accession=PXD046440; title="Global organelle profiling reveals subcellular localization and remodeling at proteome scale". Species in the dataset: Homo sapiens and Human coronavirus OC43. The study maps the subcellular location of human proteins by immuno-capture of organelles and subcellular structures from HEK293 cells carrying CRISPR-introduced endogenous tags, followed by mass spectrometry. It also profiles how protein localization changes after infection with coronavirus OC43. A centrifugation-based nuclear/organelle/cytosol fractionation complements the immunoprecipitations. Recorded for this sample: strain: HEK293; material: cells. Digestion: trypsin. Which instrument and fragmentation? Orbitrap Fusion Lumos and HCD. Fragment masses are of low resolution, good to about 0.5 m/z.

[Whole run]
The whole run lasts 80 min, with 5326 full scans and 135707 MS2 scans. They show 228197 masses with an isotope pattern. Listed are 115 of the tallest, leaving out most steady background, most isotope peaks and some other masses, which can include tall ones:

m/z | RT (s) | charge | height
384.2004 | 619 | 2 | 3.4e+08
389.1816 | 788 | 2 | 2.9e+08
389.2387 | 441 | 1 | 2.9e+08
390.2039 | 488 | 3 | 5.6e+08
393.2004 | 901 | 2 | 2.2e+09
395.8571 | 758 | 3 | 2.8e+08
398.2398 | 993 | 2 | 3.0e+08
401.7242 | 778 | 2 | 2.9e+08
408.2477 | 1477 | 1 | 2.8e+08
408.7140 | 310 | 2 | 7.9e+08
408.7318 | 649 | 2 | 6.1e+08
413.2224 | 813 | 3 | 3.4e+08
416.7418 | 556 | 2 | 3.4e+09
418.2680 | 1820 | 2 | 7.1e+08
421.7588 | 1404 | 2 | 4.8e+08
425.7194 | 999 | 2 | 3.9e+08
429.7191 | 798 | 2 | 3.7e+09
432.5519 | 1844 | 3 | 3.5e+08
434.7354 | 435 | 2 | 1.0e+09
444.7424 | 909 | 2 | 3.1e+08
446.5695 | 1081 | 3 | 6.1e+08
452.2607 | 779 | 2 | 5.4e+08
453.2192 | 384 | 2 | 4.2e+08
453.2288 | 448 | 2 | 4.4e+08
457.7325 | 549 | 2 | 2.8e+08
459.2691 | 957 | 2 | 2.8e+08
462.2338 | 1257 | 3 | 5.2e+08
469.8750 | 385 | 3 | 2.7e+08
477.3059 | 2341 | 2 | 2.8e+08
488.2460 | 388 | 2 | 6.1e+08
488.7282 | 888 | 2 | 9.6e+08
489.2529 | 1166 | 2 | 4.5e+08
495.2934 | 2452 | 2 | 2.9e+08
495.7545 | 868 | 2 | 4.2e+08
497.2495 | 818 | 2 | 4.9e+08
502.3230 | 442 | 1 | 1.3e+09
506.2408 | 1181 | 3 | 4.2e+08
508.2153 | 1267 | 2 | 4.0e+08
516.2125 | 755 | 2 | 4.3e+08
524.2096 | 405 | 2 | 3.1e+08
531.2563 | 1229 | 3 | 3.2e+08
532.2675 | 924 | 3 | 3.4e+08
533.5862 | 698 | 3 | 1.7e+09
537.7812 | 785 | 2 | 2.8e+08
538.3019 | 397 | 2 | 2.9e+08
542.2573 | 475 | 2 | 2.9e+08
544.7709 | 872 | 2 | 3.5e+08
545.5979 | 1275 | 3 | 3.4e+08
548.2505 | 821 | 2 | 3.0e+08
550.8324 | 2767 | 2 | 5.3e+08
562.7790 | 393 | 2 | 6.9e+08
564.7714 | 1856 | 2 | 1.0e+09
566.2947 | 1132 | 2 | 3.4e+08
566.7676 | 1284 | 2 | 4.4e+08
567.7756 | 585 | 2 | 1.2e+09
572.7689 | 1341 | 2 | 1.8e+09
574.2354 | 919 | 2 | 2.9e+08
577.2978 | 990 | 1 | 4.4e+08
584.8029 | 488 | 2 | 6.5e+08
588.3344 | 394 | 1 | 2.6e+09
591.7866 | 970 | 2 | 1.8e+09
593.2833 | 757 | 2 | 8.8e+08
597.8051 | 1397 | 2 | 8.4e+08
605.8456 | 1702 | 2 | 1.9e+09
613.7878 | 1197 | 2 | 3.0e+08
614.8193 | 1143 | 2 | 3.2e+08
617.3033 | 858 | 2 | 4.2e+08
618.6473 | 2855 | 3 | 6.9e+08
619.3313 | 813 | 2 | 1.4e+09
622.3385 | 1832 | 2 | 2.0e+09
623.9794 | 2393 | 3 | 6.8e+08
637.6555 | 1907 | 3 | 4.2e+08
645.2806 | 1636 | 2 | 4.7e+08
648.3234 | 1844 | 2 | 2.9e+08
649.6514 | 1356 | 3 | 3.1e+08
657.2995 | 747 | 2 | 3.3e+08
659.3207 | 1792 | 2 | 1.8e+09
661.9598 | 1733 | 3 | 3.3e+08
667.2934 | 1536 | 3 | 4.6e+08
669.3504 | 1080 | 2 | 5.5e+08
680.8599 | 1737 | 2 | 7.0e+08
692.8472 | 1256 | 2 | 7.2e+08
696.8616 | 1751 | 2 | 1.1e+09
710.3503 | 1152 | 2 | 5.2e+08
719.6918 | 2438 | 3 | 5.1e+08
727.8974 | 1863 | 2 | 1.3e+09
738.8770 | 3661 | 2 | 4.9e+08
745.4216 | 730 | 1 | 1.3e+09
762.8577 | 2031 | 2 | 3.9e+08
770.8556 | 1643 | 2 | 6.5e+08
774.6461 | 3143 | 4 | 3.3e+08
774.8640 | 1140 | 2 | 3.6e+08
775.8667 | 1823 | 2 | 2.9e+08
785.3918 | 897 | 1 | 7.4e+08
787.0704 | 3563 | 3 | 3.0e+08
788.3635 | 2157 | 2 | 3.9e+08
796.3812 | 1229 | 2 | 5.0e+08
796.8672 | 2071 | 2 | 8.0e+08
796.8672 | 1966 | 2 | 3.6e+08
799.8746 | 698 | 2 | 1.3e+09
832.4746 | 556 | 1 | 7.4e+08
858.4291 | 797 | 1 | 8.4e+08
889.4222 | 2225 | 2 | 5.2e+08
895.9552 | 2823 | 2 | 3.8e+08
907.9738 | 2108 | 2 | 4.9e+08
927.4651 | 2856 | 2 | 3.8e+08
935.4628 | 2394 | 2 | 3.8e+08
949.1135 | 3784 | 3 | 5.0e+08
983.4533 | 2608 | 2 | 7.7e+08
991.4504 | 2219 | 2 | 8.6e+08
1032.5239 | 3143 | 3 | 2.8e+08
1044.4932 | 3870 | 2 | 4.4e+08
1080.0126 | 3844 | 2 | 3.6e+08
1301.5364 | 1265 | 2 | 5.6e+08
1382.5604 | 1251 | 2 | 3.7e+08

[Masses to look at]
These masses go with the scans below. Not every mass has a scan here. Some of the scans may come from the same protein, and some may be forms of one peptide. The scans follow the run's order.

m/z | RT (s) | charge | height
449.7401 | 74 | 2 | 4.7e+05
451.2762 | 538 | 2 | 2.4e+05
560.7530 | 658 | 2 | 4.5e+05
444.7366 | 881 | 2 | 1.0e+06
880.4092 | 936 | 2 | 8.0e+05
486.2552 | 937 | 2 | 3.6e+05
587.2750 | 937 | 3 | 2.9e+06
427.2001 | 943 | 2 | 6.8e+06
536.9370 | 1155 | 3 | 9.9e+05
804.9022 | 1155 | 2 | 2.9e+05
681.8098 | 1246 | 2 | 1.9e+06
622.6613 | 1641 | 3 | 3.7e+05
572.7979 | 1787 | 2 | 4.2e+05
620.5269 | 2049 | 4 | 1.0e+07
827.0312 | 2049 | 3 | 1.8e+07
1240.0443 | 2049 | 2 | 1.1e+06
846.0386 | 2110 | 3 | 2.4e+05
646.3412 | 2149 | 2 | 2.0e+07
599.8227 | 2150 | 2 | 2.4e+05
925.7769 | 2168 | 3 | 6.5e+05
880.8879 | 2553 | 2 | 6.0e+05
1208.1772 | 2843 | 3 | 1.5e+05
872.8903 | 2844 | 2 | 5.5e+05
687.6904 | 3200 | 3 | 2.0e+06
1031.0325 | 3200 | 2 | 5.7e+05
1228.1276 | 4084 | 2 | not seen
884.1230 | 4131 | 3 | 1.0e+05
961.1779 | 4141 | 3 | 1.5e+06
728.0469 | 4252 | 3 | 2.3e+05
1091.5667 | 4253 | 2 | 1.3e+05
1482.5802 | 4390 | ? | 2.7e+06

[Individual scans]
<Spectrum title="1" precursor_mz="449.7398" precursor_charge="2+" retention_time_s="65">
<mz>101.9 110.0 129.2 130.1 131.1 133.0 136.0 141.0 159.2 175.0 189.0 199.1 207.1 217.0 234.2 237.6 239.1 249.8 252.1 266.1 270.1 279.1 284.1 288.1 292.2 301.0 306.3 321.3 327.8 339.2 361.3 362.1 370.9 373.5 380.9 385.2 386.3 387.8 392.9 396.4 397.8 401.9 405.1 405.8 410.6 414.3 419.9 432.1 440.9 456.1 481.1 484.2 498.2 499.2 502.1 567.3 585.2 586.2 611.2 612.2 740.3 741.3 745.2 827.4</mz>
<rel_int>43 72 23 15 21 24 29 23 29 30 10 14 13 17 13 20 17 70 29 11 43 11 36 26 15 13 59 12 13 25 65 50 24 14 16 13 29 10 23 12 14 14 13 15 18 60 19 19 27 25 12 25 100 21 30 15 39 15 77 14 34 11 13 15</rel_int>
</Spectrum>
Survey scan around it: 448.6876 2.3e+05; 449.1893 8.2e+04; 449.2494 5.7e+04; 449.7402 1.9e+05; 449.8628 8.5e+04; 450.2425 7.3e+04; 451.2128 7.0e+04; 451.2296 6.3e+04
Ion assignments: y1 +R = 175.0, y3 +SV = 361.3, y4 +H = 498.2, y4²⁺ = 249.8, y5 +L = 611.2, y5²⁺ = 306.3, y6 +E = 740.3, y6²⁺ = 370.9, y7 +S = 827.4, y7²⁺ = 414.3, b2 +AS = 159.2, b3 +E = 288.1, b2-H2O = 141.0, a2 = 131.1, b3-H2O or b5²⁺ = 270.1, precursor-H2O²⁺ = 440.9, imm. H = 110.0, y4+i = 499.2, y5+i = 612.2, y6+i = 741.3
Assignment: ASELHSVR
P(correct): 98%
From: Cilia- and flagella-associated protein 410 (CFAP410, O43822)

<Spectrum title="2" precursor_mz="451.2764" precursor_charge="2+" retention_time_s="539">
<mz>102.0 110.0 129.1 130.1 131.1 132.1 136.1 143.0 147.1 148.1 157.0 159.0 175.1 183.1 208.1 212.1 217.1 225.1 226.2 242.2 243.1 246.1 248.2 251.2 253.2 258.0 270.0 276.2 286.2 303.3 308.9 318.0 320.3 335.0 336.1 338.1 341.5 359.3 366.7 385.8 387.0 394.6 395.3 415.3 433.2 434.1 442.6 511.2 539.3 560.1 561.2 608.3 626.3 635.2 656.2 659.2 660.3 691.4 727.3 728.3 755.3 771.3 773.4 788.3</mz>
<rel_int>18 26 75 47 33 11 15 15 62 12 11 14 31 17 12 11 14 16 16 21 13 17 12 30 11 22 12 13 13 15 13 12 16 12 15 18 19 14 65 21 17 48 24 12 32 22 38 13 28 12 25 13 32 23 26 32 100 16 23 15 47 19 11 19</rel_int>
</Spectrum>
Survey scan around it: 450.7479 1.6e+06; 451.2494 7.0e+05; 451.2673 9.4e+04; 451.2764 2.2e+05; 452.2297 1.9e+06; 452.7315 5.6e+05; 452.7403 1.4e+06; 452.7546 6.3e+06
Ion assignments: y1 +K = 147.1, y2 +E = 276.2, y4 +ER = 561.2, y5 +V = 660.3, y6 +K = 788.3, y6²⁺ = 394.6, b2 +LK = 242.2, b5 +VER = 626.3, b6 +E = 755.3, y1-H2O = 129.1, y2-H2O = 258.0, y6-NH3 = 771.3, b2-NH3 = 225.1, precursor-H2O²⁺ = 442.6
Assignment: LKVEREK
P(correct): 55%
Close rivals: LKRLDEK (10%)
More than one sequence is compatible with the scan.

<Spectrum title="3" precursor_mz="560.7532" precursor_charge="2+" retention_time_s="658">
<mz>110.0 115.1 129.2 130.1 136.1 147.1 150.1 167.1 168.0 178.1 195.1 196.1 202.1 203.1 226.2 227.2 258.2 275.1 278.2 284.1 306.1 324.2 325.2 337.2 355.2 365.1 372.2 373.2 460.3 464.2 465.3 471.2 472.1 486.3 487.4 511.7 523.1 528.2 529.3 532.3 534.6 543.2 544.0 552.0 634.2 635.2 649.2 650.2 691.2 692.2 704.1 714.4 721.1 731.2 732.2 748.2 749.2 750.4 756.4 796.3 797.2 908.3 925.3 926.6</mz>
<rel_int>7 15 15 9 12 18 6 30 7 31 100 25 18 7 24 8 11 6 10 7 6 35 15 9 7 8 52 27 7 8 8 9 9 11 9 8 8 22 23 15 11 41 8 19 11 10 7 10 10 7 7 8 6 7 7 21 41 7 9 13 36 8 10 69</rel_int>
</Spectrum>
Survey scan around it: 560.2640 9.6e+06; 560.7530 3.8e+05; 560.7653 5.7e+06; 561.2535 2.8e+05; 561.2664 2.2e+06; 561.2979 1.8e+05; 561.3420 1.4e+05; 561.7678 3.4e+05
Ion assignments: y1 +K = 147.1, y3 +EP = 373.2, y5 +EM[Oxidation] = 649.2, y6 +M[Oxidation] = 796.3, b3 +NPL = 325.2, b6 +M[Oxidation]EM[Oxidation] = 748.2, y1-H2O = 129.2, y2-H2O = 226.2, y3-H2O = 355.2, b2-NH3 = 195.1, precursor-H2O²⁺ = 552.0
Assignment: NPLM[Oxidation]EM[Oxidation]EPK
P(correct): 98%
From: Rho guanine nucleotide exchange factor 10-like protein (ARHGEF10L, Q9HCE6)

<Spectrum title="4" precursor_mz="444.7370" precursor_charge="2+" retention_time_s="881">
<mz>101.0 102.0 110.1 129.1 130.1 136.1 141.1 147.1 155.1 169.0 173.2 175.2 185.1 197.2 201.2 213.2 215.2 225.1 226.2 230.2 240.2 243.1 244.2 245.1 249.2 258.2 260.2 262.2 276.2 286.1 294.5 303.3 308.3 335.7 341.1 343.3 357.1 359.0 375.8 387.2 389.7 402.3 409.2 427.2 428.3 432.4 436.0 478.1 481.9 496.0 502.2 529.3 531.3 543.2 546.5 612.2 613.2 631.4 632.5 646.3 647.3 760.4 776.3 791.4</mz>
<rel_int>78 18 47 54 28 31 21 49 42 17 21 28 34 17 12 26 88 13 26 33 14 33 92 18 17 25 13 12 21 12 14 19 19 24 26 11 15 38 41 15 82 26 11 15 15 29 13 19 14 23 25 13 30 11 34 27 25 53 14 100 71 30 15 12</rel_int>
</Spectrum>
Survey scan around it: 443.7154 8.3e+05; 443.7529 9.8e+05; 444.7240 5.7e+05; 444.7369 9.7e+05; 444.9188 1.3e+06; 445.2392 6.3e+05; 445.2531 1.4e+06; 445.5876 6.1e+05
Ion assignments: y1 +K = 147.1, y2 +E = 276.2, y4 +LL = 502.2, y5 +E = 631.4, y6 +E = 760.4, b2 +QE = 258.2, b3 +E = 387.2, y1-H2O = 129.1, b2-H2O = 240.2, a1 = 101.0, a2 = 230.2, a3 = 359.0, precursor-H2O²⁺ = 436.0, y5+i = 632.5
Assignment: QEELLEK
P(correct): 50%
Close rivals: EAEGLLEK (35%); KEENGRR (10%)
More than one sequence is compatible with the scan.
From: Coiled-coil domain-containing protein 18 (CCDC18, Q5T9S5), if the peptide is right

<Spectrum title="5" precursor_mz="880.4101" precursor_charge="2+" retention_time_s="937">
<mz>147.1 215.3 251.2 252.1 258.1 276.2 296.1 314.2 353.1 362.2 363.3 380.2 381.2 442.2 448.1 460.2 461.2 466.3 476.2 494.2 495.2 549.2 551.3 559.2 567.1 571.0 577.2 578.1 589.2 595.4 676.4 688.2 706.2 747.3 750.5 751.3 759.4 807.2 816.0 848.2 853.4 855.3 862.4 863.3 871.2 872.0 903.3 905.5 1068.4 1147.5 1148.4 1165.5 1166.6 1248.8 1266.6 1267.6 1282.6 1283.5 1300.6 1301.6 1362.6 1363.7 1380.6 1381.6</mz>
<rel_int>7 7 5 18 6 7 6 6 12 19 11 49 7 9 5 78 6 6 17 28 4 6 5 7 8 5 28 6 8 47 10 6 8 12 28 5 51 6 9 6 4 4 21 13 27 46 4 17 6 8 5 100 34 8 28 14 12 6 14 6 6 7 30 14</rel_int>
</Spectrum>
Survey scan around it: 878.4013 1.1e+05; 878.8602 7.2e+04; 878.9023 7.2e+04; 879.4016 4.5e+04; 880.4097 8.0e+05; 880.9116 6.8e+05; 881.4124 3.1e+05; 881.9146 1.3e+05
Ion assignments: y1 +K = 147.1, y2 +E = 276.2, y4 +PS = 460.2, y5 +E = 589.2, y6 +S = 676.4, y7 +A = 747.3, y9 +GT = 905.5, y10 +Y = 1068.4, y11 +P = 1165.5, y12 +T = 1266.6, y13 +N = 1380.6, y14²⁺ +H = 759.4, y15²⁺ +L = 816.0, b3 +ELH = 380.2, b4 +N = 494.2, b5 +T = 595.4, b7 +PY = 855.3, b12 = 1300.6, y2-H2O = 258.1, y4-H2O = 442.2, y11-H2O = 1147.5, y13-H2O = 1362.6, y13-NH3 = 1363.7, y14-H2O²⁺ = 750.5, b3-H2O = 362.2, b4-H2O = 476.2, b5-H2O = 577.2, b12-H2O = 1282.6, a4 = 466.3, b3+i = 381.2, y4+i = 461.2, b4+i = 495.2, b5-H2O+i = 578.1, y11-H2O+i = 1148.4, y11+i = 1166.6, y12+i = 1267.6, b12+i = 1301.6, y13+i = 1381.6
Assignment: ELHNTPYGTASEPSEK
P(correct): 99%
From: BTB/POZ domain-containing protein KCTD5 (KCTD5, Q9NXV2)

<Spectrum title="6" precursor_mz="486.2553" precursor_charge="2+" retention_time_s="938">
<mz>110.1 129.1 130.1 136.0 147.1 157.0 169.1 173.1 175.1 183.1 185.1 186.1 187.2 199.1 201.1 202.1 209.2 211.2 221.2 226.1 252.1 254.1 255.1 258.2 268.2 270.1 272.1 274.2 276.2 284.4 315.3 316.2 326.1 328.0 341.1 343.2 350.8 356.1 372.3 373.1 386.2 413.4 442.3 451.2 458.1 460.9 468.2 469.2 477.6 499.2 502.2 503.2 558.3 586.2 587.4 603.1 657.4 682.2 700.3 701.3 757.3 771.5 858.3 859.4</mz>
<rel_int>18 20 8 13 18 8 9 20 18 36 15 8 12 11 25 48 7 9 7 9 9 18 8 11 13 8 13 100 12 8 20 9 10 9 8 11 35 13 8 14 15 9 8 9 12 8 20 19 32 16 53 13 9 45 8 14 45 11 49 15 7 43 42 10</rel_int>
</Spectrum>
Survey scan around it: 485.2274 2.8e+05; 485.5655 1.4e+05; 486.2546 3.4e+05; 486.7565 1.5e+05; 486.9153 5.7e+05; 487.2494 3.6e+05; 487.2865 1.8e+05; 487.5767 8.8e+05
Ion assignments: y1 +K = 147.1, y2 +E = 276.2, y4 +PE = 502.2, y5 +T = 603.1, y6 +P = 700.3, y6²⁺ = 350.8, y7 +A = 771.5, y7²⁺ = 386.2, y8 +S = 858.3, b2 +IS = 201.1, b3 +A = 272.1, y1-H2O = 129.1, y2-H2O = 258.2, b2-H2O = 183.1, b3-H2O = 254.1, a2 = 173.1, a4 = 341.1, a5 = 442.3, precursor-H2O²⁺ = 477.6, y4+i = 503.2, y6+i = 701.3, y8+i = 859.4
Assignment: ISAPTPEEK
P(correct): 99%
From: Cytohesin-1 (CYTH1, Q15438)

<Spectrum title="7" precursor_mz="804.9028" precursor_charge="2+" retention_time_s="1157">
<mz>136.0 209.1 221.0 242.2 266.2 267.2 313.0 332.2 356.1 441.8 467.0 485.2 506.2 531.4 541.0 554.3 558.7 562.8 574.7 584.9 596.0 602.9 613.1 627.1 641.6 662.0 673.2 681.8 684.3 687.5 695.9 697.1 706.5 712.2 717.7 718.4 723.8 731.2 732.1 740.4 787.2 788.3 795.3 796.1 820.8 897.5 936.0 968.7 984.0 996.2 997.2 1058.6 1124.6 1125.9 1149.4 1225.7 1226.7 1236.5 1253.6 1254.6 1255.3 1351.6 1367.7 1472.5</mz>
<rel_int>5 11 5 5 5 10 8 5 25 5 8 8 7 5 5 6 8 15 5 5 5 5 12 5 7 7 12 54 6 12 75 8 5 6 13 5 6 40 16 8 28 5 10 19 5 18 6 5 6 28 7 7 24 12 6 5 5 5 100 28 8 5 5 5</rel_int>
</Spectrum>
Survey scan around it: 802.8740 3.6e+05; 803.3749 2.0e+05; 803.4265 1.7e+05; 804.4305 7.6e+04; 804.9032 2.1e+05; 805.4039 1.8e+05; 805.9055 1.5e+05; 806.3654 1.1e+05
Ion assignments: y3 +HAE = 356.1, y4 +E = 485.2, y5 +Q = 613.1, y6 +V = 712.2, y12 = 1367.7, y12²⁺ = 684.3, b2 +LQ = 242.2, b3 +A = 313.0, b8 = 897.5, b9 +V = 996.2, b10 +Q = 1124.6, b10²⁺ = 562.8, b11 +E = 1253.6, b12²⁺ +H = 695.9, b13²⁺ +A = 731.2, y4-H2O = 467.0, b11-NH3 = 1236.5, a5 = 554.3, a7 = 740.4, a11 = 1225.7, precursor-H2O²⁺ = 796.1, b9+i = 997.2, b11+i = 1254.6
Assignment: LQALRGEEVQEHAE
P(correct): 99%
From: Cilia- and flagella-associated protein 410 (CFAP410, O43822)

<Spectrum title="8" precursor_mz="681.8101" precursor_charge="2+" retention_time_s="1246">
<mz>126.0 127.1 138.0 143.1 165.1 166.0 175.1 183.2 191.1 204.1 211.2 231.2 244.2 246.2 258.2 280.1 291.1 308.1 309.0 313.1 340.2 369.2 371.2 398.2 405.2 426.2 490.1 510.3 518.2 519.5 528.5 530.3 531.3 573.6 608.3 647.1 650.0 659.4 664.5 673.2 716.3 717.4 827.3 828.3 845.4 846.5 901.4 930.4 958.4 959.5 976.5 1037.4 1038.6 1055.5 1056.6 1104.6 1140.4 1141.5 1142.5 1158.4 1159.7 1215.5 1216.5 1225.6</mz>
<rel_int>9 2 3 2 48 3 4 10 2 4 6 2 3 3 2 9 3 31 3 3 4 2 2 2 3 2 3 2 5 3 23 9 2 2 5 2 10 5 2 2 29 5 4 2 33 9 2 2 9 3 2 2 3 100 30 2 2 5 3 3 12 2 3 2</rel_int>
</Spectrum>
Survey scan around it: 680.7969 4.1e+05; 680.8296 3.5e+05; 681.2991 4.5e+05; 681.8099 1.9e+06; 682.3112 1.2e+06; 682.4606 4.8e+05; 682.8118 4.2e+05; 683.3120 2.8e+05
Ion assignments: y1 +R = 175.1, y2 +A = 246.2, y5 +GNI = 530.3, y6 +E = 659.4, y7 +G = 716.3, y8 +E = 845.4, y9 +I = 958.4, y10 +P = 1055.5, y10²⁺ = 528.5, y11 +C[Carbamidomethyl] = 1215.5, y11²⁺ = 608.3, b2 +M[Oxidation]C[Carbamidomethyl] = 308.1, b3 +P = 405.2, b4 +I = 518.2, b5 +E = 647.1, y8-H2O = 827.3, y10-NH3 = 1038.6, a2 = 280.1, a4 = 490.1, y5+i = 531.3, y7+i = 717.4, y8+i = 846.5, y9+i = 959.5, y10+i = 1056.6
Assignment: M[Oxidation]C[Carbamidomethyl]PIEGEGNIAR
P(correct): 99%
From: Aminoacyl tRNA synthase complex-interacting multifunctional protein 2 (AIMP2, Q13155)

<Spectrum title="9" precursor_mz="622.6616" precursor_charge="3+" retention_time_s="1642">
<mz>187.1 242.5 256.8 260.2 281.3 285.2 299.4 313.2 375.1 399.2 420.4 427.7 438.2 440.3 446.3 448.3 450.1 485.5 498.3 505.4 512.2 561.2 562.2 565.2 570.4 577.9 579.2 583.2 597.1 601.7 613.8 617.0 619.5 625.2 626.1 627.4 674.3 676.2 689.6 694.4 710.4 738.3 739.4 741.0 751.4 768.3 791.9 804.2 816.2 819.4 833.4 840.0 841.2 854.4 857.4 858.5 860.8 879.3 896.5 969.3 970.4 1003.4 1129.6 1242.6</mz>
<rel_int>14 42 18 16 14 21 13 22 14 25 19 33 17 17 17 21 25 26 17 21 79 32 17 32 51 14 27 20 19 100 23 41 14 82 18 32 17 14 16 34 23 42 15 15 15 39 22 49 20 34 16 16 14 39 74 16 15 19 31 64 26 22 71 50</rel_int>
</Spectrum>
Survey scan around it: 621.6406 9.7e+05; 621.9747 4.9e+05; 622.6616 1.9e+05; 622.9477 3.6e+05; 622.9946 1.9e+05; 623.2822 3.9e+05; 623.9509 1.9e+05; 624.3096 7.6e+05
Ion assignments: y2 +LK = 260.2, y4 +GE = 446.3, y5 +H = 583.2, y7 +NA = 768.3, y8 +Q = 896.5, y9²⁺ +L = 505.4, b4 = 498.3, b5 +E = 627.4, b7 +TE = 857.4, b14²⁺ = 804.2, b15²⁺ +L = 860.8, y7-NH3 = 751.4, b6-H2O = 710.4, precursor-H2O³⁺ = 617.0, b7+i = 858.5
Assignment: REVLETELQNAHGELK
P(correct): 99%
From: Coiled-coil domain-containing protein 18 (CCDC18, Q5T9S5)

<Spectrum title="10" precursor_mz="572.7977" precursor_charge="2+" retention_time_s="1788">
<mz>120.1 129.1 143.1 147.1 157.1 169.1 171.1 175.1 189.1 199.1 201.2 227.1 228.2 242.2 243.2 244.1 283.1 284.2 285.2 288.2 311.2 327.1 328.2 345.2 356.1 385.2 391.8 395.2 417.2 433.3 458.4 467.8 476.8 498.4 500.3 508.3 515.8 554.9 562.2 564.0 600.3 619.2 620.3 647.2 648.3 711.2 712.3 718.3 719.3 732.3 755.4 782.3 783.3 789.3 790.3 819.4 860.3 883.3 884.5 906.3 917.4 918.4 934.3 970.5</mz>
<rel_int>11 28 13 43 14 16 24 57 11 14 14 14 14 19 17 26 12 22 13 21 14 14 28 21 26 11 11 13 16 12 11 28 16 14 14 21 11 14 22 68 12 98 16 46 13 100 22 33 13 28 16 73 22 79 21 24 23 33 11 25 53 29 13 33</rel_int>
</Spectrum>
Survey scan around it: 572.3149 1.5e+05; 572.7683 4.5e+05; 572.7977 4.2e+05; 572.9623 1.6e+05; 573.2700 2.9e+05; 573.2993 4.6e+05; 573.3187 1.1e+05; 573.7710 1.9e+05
Ion assignments: y1 +R = 175.1, y5 = 562.2, y6 +G = 619.2, y7 +L = 732.3, y8 +G = 789.3, y9 +A = 860.3, y10 +G = 917.4, y11²⁺ +I = 515.8, b5 = 356.1, b12 = 970.5, y1-H2O = 157.1, a5 = 328.2, b6-H2O or y8²⁺ = 395.2, precursor-H2O²⁺ = 564.0, y6+i = 620.3, y8+i = 790.3, y10+i = 918.4
Assignment: GGIGAGLGGGLC[Carbamidomethyl]R
P(correct): 98%
From: BTB/POZ domain-containing protein KCTD5 (KCTD5, Q9NXV2)

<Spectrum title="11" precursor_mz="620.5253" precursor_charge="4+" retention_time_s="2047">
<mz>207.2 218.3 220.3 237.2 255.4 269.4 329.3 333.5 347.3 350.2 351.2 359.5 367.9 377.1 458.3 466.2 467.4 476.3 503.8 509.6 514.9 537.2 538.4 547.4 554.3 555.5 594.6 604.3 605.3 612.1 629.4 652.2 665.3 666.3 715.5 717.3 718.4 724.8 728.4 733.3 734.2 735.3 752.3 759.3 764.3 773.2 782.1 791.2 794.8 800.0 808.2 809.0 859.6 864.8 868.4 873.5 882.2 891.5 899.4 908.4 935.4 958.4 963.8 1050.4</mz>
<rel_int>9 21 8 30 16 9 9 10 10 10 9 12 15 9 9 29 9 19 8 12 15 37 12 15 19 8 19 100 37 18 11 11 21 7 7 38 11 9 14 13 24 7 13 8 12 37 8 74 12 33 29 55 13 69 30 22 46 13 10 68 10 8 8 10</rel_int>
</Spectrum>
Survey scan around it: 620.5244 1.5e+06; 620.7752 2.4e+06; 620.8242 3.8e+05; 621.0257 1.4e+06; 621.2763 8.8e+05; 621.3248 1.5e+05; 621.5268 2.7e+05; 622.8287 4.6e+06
Ion assignments: y2 +AK = 218.3, y3 +E = 347.3, y4 +E = 476.3, y5 +A = 547.4, y6 +G = 604.3, y7 +L = 717.3, y9 +AF = 935.4, y10 +D = 1050.4, y11²⁺ +H = 594.6, y13²⁺ +YD = 733.3, y14²⁺ +D = 791.2, y15²⁺ +F = 864.8, y16²⁺ +S = 908.4, b2 +VH = 237.2, b4 +ND = 466.2, b5 +A = 537.2, b5²⁺ = 269.4, b6 +Q = 665.3, b7 +S = 752.3, b8 +F = 899.4, b12²⁺ = 715.5, b13²⁺ +D = 773.2, b15²⁺ +AF = 882.2, b4+i = 467.4, b5+i = 538.4, y6+i = 605.3, b6+i = 666.3, y7+i = 718.4
Assignment: VHNDAQSFDYDHDAFLGAEEAK
P(correct): 99%
From: Calumenin (CALU, O43852)

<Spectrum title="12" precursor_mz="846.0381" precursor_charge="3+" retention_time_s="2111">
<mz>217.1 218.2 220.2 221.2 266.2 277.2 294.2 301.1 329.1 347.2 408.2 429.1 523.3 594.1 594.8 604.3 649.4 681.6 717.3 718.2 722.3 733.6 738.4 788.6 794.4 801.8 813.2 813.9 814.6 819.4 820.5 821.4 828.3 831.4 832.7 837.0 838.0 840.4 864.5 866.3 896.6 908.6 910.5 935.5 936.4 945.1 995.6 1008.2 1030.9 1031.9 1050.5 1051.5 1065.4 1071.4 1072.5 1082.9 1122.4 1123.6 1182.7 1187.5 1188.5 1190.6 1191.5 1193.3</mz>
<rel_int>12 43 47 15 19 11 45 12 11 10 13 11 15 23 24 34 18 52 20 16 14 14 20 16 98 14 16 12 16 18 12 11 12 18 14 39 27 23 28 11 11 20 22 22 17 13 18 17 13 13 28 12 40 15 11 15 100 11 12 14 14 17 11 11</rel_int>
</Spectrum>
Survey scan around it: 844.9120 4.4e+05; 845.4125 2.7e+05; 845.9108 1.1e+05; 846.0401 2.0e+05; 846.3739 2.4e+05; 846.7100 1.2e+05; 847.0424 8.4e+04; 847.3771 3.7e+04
Compared with scan 11, this peptide measures about 57.02 Da heavier. Recurring here: scan 11's y2, y3, y6, y7, y9, y10 and y13²⁺. Shifted by that mass, divided by the ion's charge: that scan's b2 to 294.2, b4 to 523.3, b6 to 722.3, b13²⁺ to 801.8, b15²⁺ to 910.5.
Ion assignments: y2 +AK = 218.2, y3 +E = 347.2, y6 +GAE = 604.3, y7 +L = 717.3, y8 +F = 864.5, y9 +A = 935.5, y10 +D = 1050.5, y13²⁺ +YDH = 733.6, y19²⁺ = 1065.4, y20²⁺ +N = 1122.4, y21²⁺ +H = 1190.6, y21³⁺ = 794.4, b2 +[Carbamidomethyl]-VH = 294.2, b3 +N = 408.2, b4 +D = 523.3, b6 +AQ = 722.3, b9 +SFD = 1071.4, b13²⁺ = 801.8, b14²⁺ +A = 837.0, b15²⁺ +F = 910.5, b17²⁺ +LG = 995.6, b18²⁺ +A = 1030.9, y3-H2O = 329.1, a2 = 266.2, y9+i = 936.4, y10+i = 1051.5, b9+i = 1072.5
Assignment: [Carbamidomethyl]-VHNDAQSFDYDHDAFLGAEEAK
P(correct): 60%
Close rivals: VH[Carbamidomethyl]NDAQSFDYDHDAFLGAEEAK (25%)
The doubt is over which residue is modified.
From: Calumenin (CALU, O43852)

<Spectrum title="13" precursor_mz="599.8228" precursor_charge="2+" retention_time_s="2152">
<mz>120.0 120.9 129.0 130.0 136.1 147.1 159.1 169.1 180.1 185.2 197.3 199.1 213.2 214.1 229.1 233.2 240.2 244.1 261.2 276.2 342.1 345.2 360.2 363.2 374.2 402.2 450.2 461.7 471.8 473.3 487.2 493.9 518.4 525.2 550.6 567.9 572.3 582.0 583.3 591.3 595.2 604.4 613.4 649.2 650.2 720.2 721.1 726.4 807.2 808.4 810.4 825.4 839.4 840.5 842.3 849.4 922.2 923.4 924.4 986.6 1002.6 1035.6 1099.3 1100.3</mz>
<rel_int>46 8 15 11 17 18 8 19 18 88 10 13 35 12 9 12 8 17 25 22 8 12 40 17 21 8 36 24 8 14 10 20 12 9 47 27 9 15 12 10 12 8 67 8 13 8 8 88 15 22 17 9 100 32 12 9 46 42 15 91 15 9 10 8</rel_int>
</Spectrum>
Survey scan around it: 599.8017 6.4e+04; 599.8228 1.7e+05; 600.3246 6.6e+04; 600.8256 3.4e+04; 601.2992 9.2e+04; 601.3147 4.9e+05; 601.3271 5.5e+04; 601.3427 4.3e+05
Ion assignments: y1 +K = 147.1, y2 +E = 276.2, y3 +S = 363.2, y4 +S = 450.2, y5 +Y = 613.4, y6 +L = 726.4, y7 +L = 839.4, y8 +M[Oxidation] = 986.6, y8²⁺ = 493.9, y9²⁺ +L = 550.6, b2 +VL = 213.2, b3 +M[Oxidation] = 360.2, b4 +L = 473.3, y1-H2O = 129.0, y3-H2O = 345.2, a2 = 185.2, imm. Y = 136.1, y7+i = 840.5
Assignment: VLM[Oxidation]LLYSSEK
P(correct): 99%
From: Prostate tumor-overexpressed gene 1 protein (PTOV1, Q86YD1)

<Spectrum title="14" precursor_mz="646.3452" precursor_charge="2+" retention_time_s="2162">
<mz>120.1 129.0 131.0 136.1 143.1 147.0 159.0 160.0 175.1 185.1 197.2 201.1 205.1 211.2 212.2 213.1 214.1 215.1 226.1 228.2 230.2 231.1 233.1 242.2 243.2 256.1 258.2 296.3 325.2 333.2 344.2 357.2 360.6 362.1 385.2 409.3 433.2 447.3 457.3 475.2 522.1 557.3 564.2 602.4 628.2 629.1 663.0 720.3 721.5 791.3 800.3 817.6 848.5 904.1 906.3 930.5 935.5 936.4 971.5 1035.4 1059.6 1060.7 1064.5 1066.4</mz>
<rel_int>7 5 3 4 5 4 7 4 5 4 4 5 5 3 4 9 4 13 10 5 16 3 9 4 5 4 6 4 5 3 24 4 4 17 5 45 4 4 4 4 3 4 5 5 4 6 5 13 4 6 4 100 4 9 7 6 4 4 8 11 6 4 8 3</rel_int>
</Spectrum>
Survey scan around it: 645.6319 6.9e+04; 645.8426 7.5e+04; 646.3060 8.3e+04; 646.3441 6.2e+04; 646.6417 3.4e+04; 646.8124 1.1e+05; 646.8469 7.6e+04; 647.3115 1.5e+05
Ion assignments: none
Assignment: not identified

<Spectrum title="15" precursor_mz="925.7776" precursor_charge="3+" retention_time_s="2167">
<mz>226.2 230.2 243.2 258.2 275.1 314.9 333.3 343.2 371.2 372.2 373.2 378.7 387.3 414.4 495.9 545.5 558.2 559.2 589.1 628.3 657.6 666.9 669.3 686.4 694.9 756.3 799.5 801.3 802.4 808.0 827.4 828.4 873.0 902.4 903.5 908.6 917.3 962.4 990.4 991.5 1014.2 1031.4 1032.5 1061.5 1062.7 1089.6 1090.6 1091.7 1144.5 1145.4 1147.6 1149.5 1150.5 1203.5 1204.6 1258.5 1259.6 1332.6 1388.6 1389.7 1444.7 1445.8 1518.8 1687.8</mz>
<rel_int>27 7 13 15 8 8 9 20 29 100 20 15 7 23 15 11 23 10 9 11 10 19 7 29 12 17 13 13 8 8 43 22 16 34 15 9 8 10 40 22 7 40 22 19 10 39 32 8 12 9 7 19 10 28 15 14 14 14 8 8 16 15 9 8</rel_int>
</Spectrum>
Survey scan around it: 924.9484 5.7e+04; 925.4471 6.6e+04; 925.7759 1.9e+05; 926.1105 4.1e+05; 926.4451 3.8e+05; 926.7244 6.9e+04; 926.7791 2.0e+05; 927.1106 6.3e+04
Ion assignments: y2 +QK = 275.1, y3 +P = 372.2, y4 +W = 558.2, y5 +Q = 686.4, y6 +D = 801.3, y7 +T = 902.4, y8 +E = 1031.4, y9 +L = 1144.5, y10 +N = 1258.5, y12 +GE = 1444.7, b2 +RT = 258.2, b3 +L = 371.2, b5 +PC[Carbamidomethyl] = 628.3, b5²⁺ = 314.9, b6 +Q = 756.3, b6²⁺ = 378.7, b7 +A = 827.4, b7²⁺ = 414.4, b8 +Y = 990.4, b8²⁺ = 495.9, b9 +V = 1089.6, b9²⁺ = 545.5, b10 +N = 1203.5, b12 +QG = 1388.6, b15²⁺ +ENL = 873.0, y5-NH3 = 669.3, a2 = 230.2, a3 = 343.2, a8 = 962.4, a9 = 1061.5, y3+i = 373.2, y4+i = 559.2, y6+i = 802.4, b7+i = 828.4, y7+i = 903.5, b8+i = 991.5, y8+i = 1032.5, b9+i = 1090.6, y9+i = 1145.4, b10+i = 1204.6, b12+i = 1389.7, y12+i = 1445.8
Assignment: RTLPC[Carbamidomethyl]QAYVNQGENLETDQWPQK
P(correct): 99%
From: Prostate tumor-overexpressed gene 1 protein (PTOV1, Q86YD1)

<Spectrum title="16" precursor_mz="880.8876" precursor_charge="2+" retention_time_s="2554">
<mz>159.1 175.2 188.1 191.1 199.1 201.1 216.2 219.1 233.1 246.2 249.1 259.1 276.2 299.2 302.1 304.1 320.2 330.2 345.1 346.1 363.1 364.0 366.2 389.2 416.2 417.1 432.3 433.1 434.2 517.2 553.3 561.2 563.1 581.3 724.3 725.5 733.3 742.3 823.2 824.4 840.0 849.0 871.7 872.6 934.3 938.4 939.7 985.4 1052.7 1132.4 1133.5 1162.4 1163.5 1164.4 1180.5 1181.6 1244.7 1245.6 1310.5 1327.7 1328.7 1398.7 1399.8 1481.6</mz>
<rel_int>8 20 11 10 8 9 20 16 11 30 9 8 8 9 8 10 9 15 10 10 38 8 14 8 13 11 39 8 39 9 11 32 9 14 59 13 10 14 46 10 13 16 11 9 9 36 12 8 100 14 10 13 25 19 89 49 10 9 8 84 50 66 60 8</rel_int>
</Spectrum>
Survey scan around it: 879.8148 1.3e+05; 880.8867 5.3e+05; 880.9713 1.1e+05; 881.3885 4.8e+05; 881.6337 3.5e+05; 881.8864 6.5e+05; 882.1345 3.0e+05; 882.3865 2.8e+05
Ion assignments: y1 +R = 175.2, y2 +A = 246.2, y3 +W = 432.3, y4 +E = 561.2, y5 +Y = 724.3, y8 +NDV = 1052.7, y9 +Q = 1180.5, y10 +F = 1327.7, y11 +A = 1398.7, b2 +NT = 216.2, b3 +M[Oxidation] = 363.1, b4 +A = 434.2, b5 +F = 581.3, b7 +QN = 823.2, y9-NH3 = 1163.5, y10-NH3 = 1310.5, b2-NH3 = 199.1, b3-H2O = 345.1, b4-H2O = 416.2, a2 = 188.1, a5 = 553.3, y7 or b8 = 938.4, precursor-H2O²⁺ = 871.7, imm. W = 159.1, b3+i = 364.0, y3+i = 433.1, y5+i = 725.5, b7+i = 824.4, y9-NH3+i = 1164.4, y9+i = 1181.6, y10+i = 1328.7, y11+i = 1399.8
Assignment: NTM[Oxidation]AFQNDVYEWAR
P(correct): 99%
From: Stearoyl-CoA desaturase (SCD, O00767)

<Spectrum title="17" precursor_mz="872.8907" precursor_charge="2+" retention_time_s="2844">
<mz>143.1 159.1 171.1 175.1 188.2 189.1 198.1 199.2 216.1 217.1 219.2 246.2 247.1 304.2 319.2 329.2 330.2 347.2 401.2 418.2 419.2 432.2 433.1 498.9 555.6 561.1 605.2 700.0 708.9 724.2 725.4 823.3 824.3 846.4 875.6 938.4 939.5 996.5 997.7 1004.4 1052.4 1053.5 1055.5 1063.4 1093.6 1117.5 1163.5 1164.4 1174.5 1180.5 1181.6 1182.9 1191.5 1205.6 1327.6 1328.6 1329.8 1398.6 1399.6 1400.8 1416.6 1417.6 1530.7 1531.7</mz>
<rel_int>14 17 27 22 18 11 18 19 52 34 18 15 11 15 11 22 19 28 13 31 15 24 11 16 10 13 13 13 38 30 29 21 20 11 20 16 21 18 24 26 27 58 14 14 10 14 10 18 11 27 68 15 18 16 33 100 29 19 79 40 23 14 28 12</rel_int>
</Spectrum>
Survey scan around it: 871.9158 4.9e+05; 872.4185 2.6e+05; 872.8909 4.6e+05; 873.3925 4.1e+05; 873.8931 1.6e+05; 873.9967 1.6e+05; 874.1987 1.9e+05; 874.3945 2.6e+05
Compared with scan 16, the neutral mass is about 15.99 Da lighter. Recurring here: scan 16's y2, y3, y4, y5, y8, y9, y10 and y11. Moved by the same mass: that scan's b3 to 347.2, b4 to 418.2.
Ion assignments: y1 +R = 175.1, y2 +A = 246.2, y3 +W = 432.2, y4 +E = 561.1, y5 +Y = 724.2, y6 +V = 823.3, y7 +D = 938.4, y8 +N = 1052.4, y9 +Q = 1180.5, y10 +F = 1327.6, y11 +A = 1398.6, y11²⁺ = 700.0, b2 +NT = 216.1, b3 +M = 347.2, b4 +A = 418.2, y9-NH3 = 1163.5, b2-H2O = 198.1, b3-H2O = 329.2, b4-NH3 = 401.2, b9-NH3 = 1004.4, a2 = 188.2, a3 = 319.2, imm. W = 159.1
Assignment: NTMAFQNDVYEWAR
P(correct): 99%
From: Stearoyl-CoA desaturase (SCD, O00767)

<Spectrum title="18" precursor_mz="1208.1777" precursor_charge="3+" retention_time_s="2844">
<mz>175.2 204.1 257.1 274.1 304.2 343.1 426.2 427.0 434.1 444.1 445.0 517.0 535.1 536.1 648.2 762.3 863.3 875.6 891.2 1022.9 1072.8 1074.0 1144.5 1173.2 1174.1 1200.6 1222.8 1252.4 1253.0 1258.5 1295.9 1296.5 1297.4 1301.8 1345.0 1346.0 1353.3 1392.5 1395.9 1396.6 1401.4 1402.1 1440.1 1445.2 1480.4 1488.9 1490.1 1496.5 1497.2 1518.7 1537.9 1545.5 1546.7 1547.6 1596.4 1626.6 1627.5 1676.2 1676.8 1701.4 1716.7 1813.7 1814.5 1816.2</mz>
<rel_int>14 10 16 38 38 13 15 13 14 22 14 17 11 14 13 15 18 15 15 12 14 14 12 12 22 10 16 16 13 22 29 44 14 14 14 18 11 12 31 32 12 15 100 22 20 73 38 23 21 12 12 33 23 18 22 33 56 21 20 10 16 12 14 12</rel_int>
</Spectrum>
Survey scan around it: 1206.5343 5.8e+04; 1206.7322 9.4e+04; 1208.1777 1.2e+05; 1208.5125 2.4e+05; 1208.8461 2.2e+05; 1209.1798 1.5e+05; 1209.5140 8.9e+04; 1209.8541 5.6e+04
Ion assignments: y1 +R = 175.2, y2 +E = 304.2, y7 = 762.3, y8 +T = 863.3, y15 = 1716.7, y16 +P = 1813.7, y26²⁺ = 1401.4, b2 +LC[Carbamidomethyl] = 274.1, b3 +C[Carbamidomethyl] = 434.1, b4 +T = 535.1, b5 +L = 648.2, y22-H3PO4²⁺ = 1173.2, y24-H3PO4²⁺ = 1252.4, y27-H3PO4²⁺ = 1395.9, y31-H3PO4²⁺ = 1626.6, b16-H2O = 1676.8, b24-H3PO4²⁺ = 1296.5, b32-H3PO4²⁺ = 1676.2, b24²⁺ or y25²⁺ = 1345.0, y16+i = 1814.5
Assignment: LC[Carbamidomethyl]C[Carbamidomethyl]TLSSLSSAAETGRDPLDS[Phospho]EEEATSGAQDER
P(correct): 35%
Close rivals: LC[Carbamidomethyl]C[Carbamidomethyl]TLSSLSSAAETGRDPLDSEEEAT[Phospho]SGAQDER (25%); LC[Carbamidomethyl]C[Carbamidomethyl]TLSSLSSAAETGRDPLDSEEEATS[Phospho]GAQDER (10%)
The doubt is over which residue is modified.
From: Cilia- and flagella-associated protein 410 (CFAP410, O43822), if the peptide is right

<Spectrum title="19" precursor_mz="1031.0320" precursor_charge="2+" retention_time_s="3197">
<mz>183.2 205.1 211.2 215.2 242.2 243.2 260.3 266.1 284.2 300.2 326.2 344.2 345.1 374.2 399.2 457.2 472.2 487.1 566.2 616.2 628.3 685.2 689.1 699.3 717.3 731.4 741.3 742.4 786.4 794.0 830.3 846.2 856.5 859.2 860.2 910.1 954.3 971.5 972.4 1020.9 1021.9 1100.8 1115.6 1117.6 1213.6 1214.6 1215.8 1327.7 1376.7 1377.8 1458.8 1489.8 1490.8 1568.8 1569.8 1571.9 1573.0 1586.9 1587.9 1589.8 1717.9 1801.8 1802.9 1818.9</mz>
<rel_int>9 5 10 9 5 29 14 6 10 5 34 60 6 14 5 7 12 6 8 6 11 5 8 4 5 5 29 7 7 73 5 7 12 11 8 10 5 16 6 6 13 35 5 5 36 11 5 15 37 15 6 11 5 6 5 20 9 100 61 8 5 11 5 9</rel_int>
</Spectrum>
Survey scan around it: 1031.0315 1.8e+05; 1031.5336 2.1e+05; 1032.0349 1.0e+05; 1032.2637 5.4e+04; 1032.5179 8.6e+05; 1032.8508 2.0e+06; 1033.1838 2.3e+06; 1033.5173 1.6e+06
Ion assignments: y2 +IK = 260.3, y4 +PD = 472.2, y5 +R = 628.3, y6 +I = 741.3, y7 +D = 856.5, y8 +D = 971.5, y9 +E = 1100.8, y10 +L = 1213.6, y11 +Y = 1376.7, y11²⁺ = 689.1, y12 +L = 1489.8, y13 +P = 1586.9, y13²⁺ = 794.0, y14 +M = 1717.9, y15 +T = 1818.9, y15²⁺ = 910.1, b2 +LE = 243.2, b3 +T = 344.2, b13 = 1589.8, b15 +PD = 1801.8, y2-H2O = 242.2, y13-H2O = 1568.8, b3-H2O = 326.2, b4-H2O = 457.2, b7-H2O = 830.3, a2 = 215.2, precursor-H2O²⁺ = 1021.9, y6+i = 742.4, y8+i = 972.4, y10+i = 1214.6, y11+i = 1377.8, y12+i = 1490.8, y13+i = 1587.9, b15+i = 1802.9
Assignment: LETMPLYLEDDIRPDIK
P(correct): 99%
From: Stearoyl-CoA desaturase (SCD, O00767)

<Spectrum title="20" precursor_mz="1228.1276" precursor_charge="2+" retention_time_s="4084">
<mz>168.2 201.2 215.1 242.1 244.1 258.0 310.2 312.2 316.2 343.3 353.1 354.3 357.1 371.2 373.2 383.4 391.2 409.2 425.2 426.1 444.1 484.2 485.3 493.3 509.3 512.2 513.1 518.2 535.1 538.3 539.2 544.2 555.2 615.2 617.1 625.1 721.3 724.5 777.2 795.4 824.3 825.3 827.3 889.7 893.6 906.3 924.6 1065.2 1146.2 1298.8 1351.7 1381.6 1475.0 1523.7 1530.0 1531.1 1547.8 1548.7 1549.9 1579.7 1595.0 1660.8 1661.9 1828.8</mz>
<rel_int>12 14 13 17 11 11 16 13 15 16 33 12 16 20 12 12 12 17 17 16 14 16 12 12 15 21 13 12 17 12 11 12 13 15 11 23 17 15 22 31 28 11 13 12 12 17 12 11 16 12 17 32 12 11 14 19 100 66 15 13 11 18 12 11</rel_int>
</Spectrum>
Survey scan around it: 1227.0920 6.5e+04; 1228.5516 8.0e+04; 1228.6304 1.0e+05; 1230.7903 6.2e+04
Ion assignments: y4 = 509.3, y7 +SID = 824.3, y12 = 1351.7, y14 +PV = 1547.8, y15 +I = 1660.8, b3 +ELQ = 371.2, b4 +F = 518.2, b6 +NY = 795.4, y2-NH3 = 244.1, y3-NH3 = 391.2, y8-NH3 = 906.3, b3-H2O = 353.1, b5-NH3 = 615.2, b6-H2O = 777.2, a2 = 215.1, a3 = 343.3, y7+i = 825.3, y14+i = 1548.7, y15+i = 1661.9
Assignment: ELQFNYIPVDAEIVSIDTFNK
P(correct): 85%
From: KICSTOR complex protein kaptin (KPTN, Q9Y664)

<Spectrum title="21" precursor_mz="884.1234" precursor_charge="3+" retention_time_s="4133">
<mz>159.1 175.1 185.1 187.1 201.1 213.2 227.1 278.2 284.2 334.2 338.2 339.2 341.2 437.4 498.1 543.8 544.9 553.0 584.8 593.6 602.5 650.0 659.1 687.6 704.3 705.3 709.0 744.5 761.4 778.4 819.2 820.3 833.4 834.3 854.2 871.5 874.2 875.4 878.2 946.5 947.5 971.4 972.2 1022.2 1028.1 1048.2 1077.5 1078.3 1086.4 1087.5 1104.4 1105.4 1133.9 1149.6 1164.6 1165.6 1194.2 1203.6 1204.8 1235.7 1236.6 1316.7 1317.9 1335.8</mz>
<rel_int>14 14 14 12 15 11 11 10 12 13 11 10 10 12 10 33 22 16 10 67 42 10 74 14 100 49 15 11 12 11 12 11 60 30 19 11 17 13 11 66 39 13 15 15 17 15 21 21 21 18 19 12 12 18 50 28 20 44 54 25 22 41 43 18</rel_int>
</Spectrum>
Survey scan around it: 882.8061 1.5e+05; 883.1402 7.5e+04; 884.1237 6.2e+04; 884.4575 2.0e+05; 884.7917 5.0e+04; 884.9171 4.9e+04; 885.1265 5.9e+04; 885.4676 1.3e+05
Ion assignments: y1 +R = 175.1, y2 +Y = 338.2, y6 = 704.3, y7 +E = 833.4, y8 +L = 946.5, y9 +M = 1077.5, y10 +S = 1164.6, y11 +A = 1235.7, b3²⁺ +DRP = 185.1, b9 = 1104.4, b10 +V = 1203.6, b10²⁺ = 602.5, b11 +L = 1316.7, b11²⁺ = 659.1, b9-H2O = 1086.4, b14-H2O²⁺ = 778.4, a3 = 341.2, precursor-H2O³⁺ = 878.2, y6+i = 705.3, y7+i = 834.3, y8+i = 947.5, b9-H2O+i = 1087.5, b9+i = 1105.4, y10+i = 1165.6, y11+i = 1236.6
Assignment: DRPLQDEYSVLVASMLEPAVVYR
P(correct): 99%
From: KICSTOR complex protein kaptin (KPTN, Q9Y664)

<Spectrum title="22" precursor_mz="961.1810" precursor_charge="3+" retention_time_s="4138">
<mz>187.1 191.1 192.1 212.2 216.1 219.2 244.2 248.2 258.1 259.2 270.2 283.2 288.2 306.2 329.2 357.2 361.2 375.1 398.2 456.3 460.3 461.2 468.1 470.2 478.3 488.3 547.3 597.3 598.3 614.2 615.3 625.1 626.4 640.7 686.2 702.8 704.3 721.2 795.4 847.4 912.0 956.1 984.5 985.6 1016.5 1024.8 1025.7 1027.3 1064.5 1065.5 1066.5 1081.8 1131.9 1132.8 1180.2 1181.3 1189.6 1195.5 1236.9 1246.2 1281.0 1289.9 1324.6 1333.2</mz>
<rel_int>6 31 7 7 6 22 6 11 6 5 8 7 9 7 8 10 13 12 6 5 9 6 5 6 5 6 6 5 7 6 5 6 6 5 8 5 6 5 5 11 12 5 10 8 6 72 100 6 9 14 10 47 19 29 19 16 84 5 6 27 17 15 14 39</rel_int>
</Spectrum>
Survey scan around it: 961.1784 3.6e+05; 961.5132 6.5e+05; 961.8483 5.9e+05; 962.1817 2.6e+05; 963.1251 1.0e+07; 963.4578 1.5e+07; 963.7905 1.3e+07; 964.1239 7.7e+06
Ion assignments: none
Assignment: unassigned

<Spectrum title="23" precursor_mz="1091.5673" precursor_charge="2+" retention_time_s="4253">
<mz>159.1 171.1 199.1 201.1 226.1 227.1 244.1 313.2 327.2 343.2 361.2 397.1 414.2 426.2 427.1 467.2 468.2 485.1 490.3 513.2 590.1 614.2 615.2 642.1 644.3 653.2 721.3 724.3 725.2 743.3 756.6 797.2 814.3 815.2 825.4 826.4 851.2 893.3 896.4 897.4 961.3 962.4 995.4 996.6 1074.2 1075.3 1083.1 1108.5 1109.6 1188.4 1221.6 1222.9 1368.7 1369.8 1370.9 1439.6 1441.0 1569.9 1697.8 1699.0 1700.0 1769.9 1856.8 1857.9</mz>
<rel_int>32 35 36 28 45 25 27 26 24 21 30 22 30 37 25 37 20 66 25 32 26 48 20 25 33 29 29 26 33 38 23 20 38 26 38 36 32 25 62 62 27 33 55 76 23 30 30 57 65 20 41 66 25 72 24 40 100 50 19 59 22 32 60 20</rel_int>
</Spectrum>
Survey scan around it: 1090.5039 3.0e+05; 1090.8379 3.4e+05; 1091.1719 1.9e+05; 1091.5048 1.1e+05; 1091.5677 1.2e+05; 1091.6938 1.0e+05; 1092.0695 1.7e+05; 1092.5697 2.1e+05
Ion assignments: y3 +TLK = 361.2, y4 +E = 490.3, y5 +Y = 653.2, y6 +A = 724.3, y7 +T = 825.4, y8 +A = 896.4, y9 +V = 995.4, y10 +L = 1108.5, y11 +L = 1221.6, y12 +F = 1368.7, y13 +A = 1439.6, y15 +EE = 1697.8, b2 +TP = 199.1, b3 +Q = 327.2, b4 +S = 414.2, b5 +A = 485.1, b6 +E = 614.2, b7 +E = 743.3, b8 +A = 814.3, b9 +F = 961.3, y3-H2O = 343.2, b4-NH3 = 397.1, b5-H2O = 467.2, b7-H2O = 725.2, b8-NH3 = 797.2, a2 = 171.1, b6+i = 615.2
Assignment: TPQSAEEAFLLVATAYETLK
P(correct): 99%
From: DnaJ homolog subfamily C member 25 (DNAJC25, Q9H1X3)

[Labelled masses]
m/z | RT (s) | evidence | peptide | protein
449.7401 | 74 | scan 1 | ASELHSVR | CFAP410
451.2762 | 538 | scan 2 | LKVEREK (uncertain) | -
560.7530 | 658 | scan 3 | NPLM[Oxidation]EM[Oxidation]EPK | ARHGEF10L
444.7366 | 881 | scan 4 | QEELLEK (uncertain) | CCDC18, if the peptide is right
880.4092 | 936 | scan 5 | ELHNTPYGTASEPSEK | KCTD5
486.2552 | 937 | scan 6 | ISAPTPEEK | CYTH1
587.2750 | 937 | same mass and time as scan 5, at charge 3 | ELHNTPYGTASEPSEK | KCTD5
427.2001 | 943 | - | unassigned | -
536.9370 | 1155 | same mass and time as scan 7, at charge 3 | LQALRGEEVQEHAE | CFAP410
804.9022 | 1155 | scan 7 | LQALRGEEVQEHAE | CFAP410
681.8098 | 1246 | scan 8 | M[Oxidation]C[Carbamidomethyl]PIEGEGNIAR | AIMP2
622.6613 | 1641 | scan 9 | REVLETELQNAHGELK | CCDC18
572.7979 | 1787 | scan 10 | GGIGAGLGGGLC[Carbamidomethyl]R | KCTD5
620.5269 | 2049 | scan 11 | VHNDAQSFDYDHDAFLGAEEAK | CALU
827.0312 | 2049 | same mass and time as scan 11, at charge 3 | VHNDAQSFDYDHDAFLGAEEAK | CALU
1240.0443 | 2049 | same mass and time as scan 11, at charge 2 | VHNDAQSFDYDHDAFLGAEEAK | CALU
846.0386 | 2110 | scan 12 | [Carbamidomethyl]-VHNDAQSFDYDHDAFLGAEEAK (site uncertain) | CALU
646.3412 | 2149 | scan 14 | unassigned | -
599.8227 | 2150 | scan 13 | VLM[Oxidation]LLYSSEK | PTOV1
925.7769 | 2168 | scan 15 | RTLPC[Carbamidomethyl]QAYVNQGENLETDQWPQK | PTOV1
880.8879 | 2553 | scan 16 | NTM[Oxidation]AFQNDVYEWAR | SCD
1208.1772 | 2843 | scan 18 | LC[Carbamidomethyl]C[Carbamidomethyl]TLSSLSSAAETGRDPLDS[Phospho]EEEATSGAQDER (only a guess) | CFAP410, if the peptide is right
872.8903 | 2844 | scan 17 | NTMAFQNDVYEWAR | SCD
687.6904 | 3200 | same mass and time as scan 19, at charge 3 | LETMPLYLEDDIRPDIK | SCD
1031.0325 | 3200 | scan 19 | LETMPLYLEDDIRPDIK | SCD
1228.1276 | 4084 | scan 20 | ELQFNYIPVDAEIVSIDTFNK | KPTN
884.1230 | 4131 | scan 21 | DRPLQDEYSVLVASMLEPAVVYR | KPTN
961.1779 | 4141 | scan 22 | unassigned | -
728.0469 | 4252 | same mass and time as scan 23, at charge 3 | TPQSAEEAFLLVATAYETLK | DNAJC25
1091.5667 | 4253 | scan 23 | TPQSAEEAFLLVATAYETLK | DNAJC25
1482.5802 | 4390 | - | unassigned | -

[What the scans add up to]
- Scans 1 and 7: 2 peptides of Cilia- and flagella-associated protein 410 (CFAP410, O43822). These scans cover residues 14-21 and 243-256 of its 256 residues. Scan 18 may belong here too.
- Scans 5 and 10: 2 peptides of BTB/POZ domain-containing protein KCTD5 (KCTD5, Q9NXV2). These scans cover residues 14-26 and 208-223 of its 234 residues.
- Scans 13 and 15: 2 peptides of Prostate tumor-overexpressed gene 1 protein (PTOV1, Q86YD1). These scans cover residues 117-139 and 363-372 of its 416 residues.
- Scans 16, 17 and 19: 2 peptides of Stearoyl-CoA desaturase (SCD, O00767). These scans cover residues 35-51 and 142-155 of its 359 residues.
- Scans 20 and 21: 2 peptides of KICSTOR complex protein kaptin (KPTN, Q9Y664). These scans cover residues 68-88 and 266-288 of its 436 residues.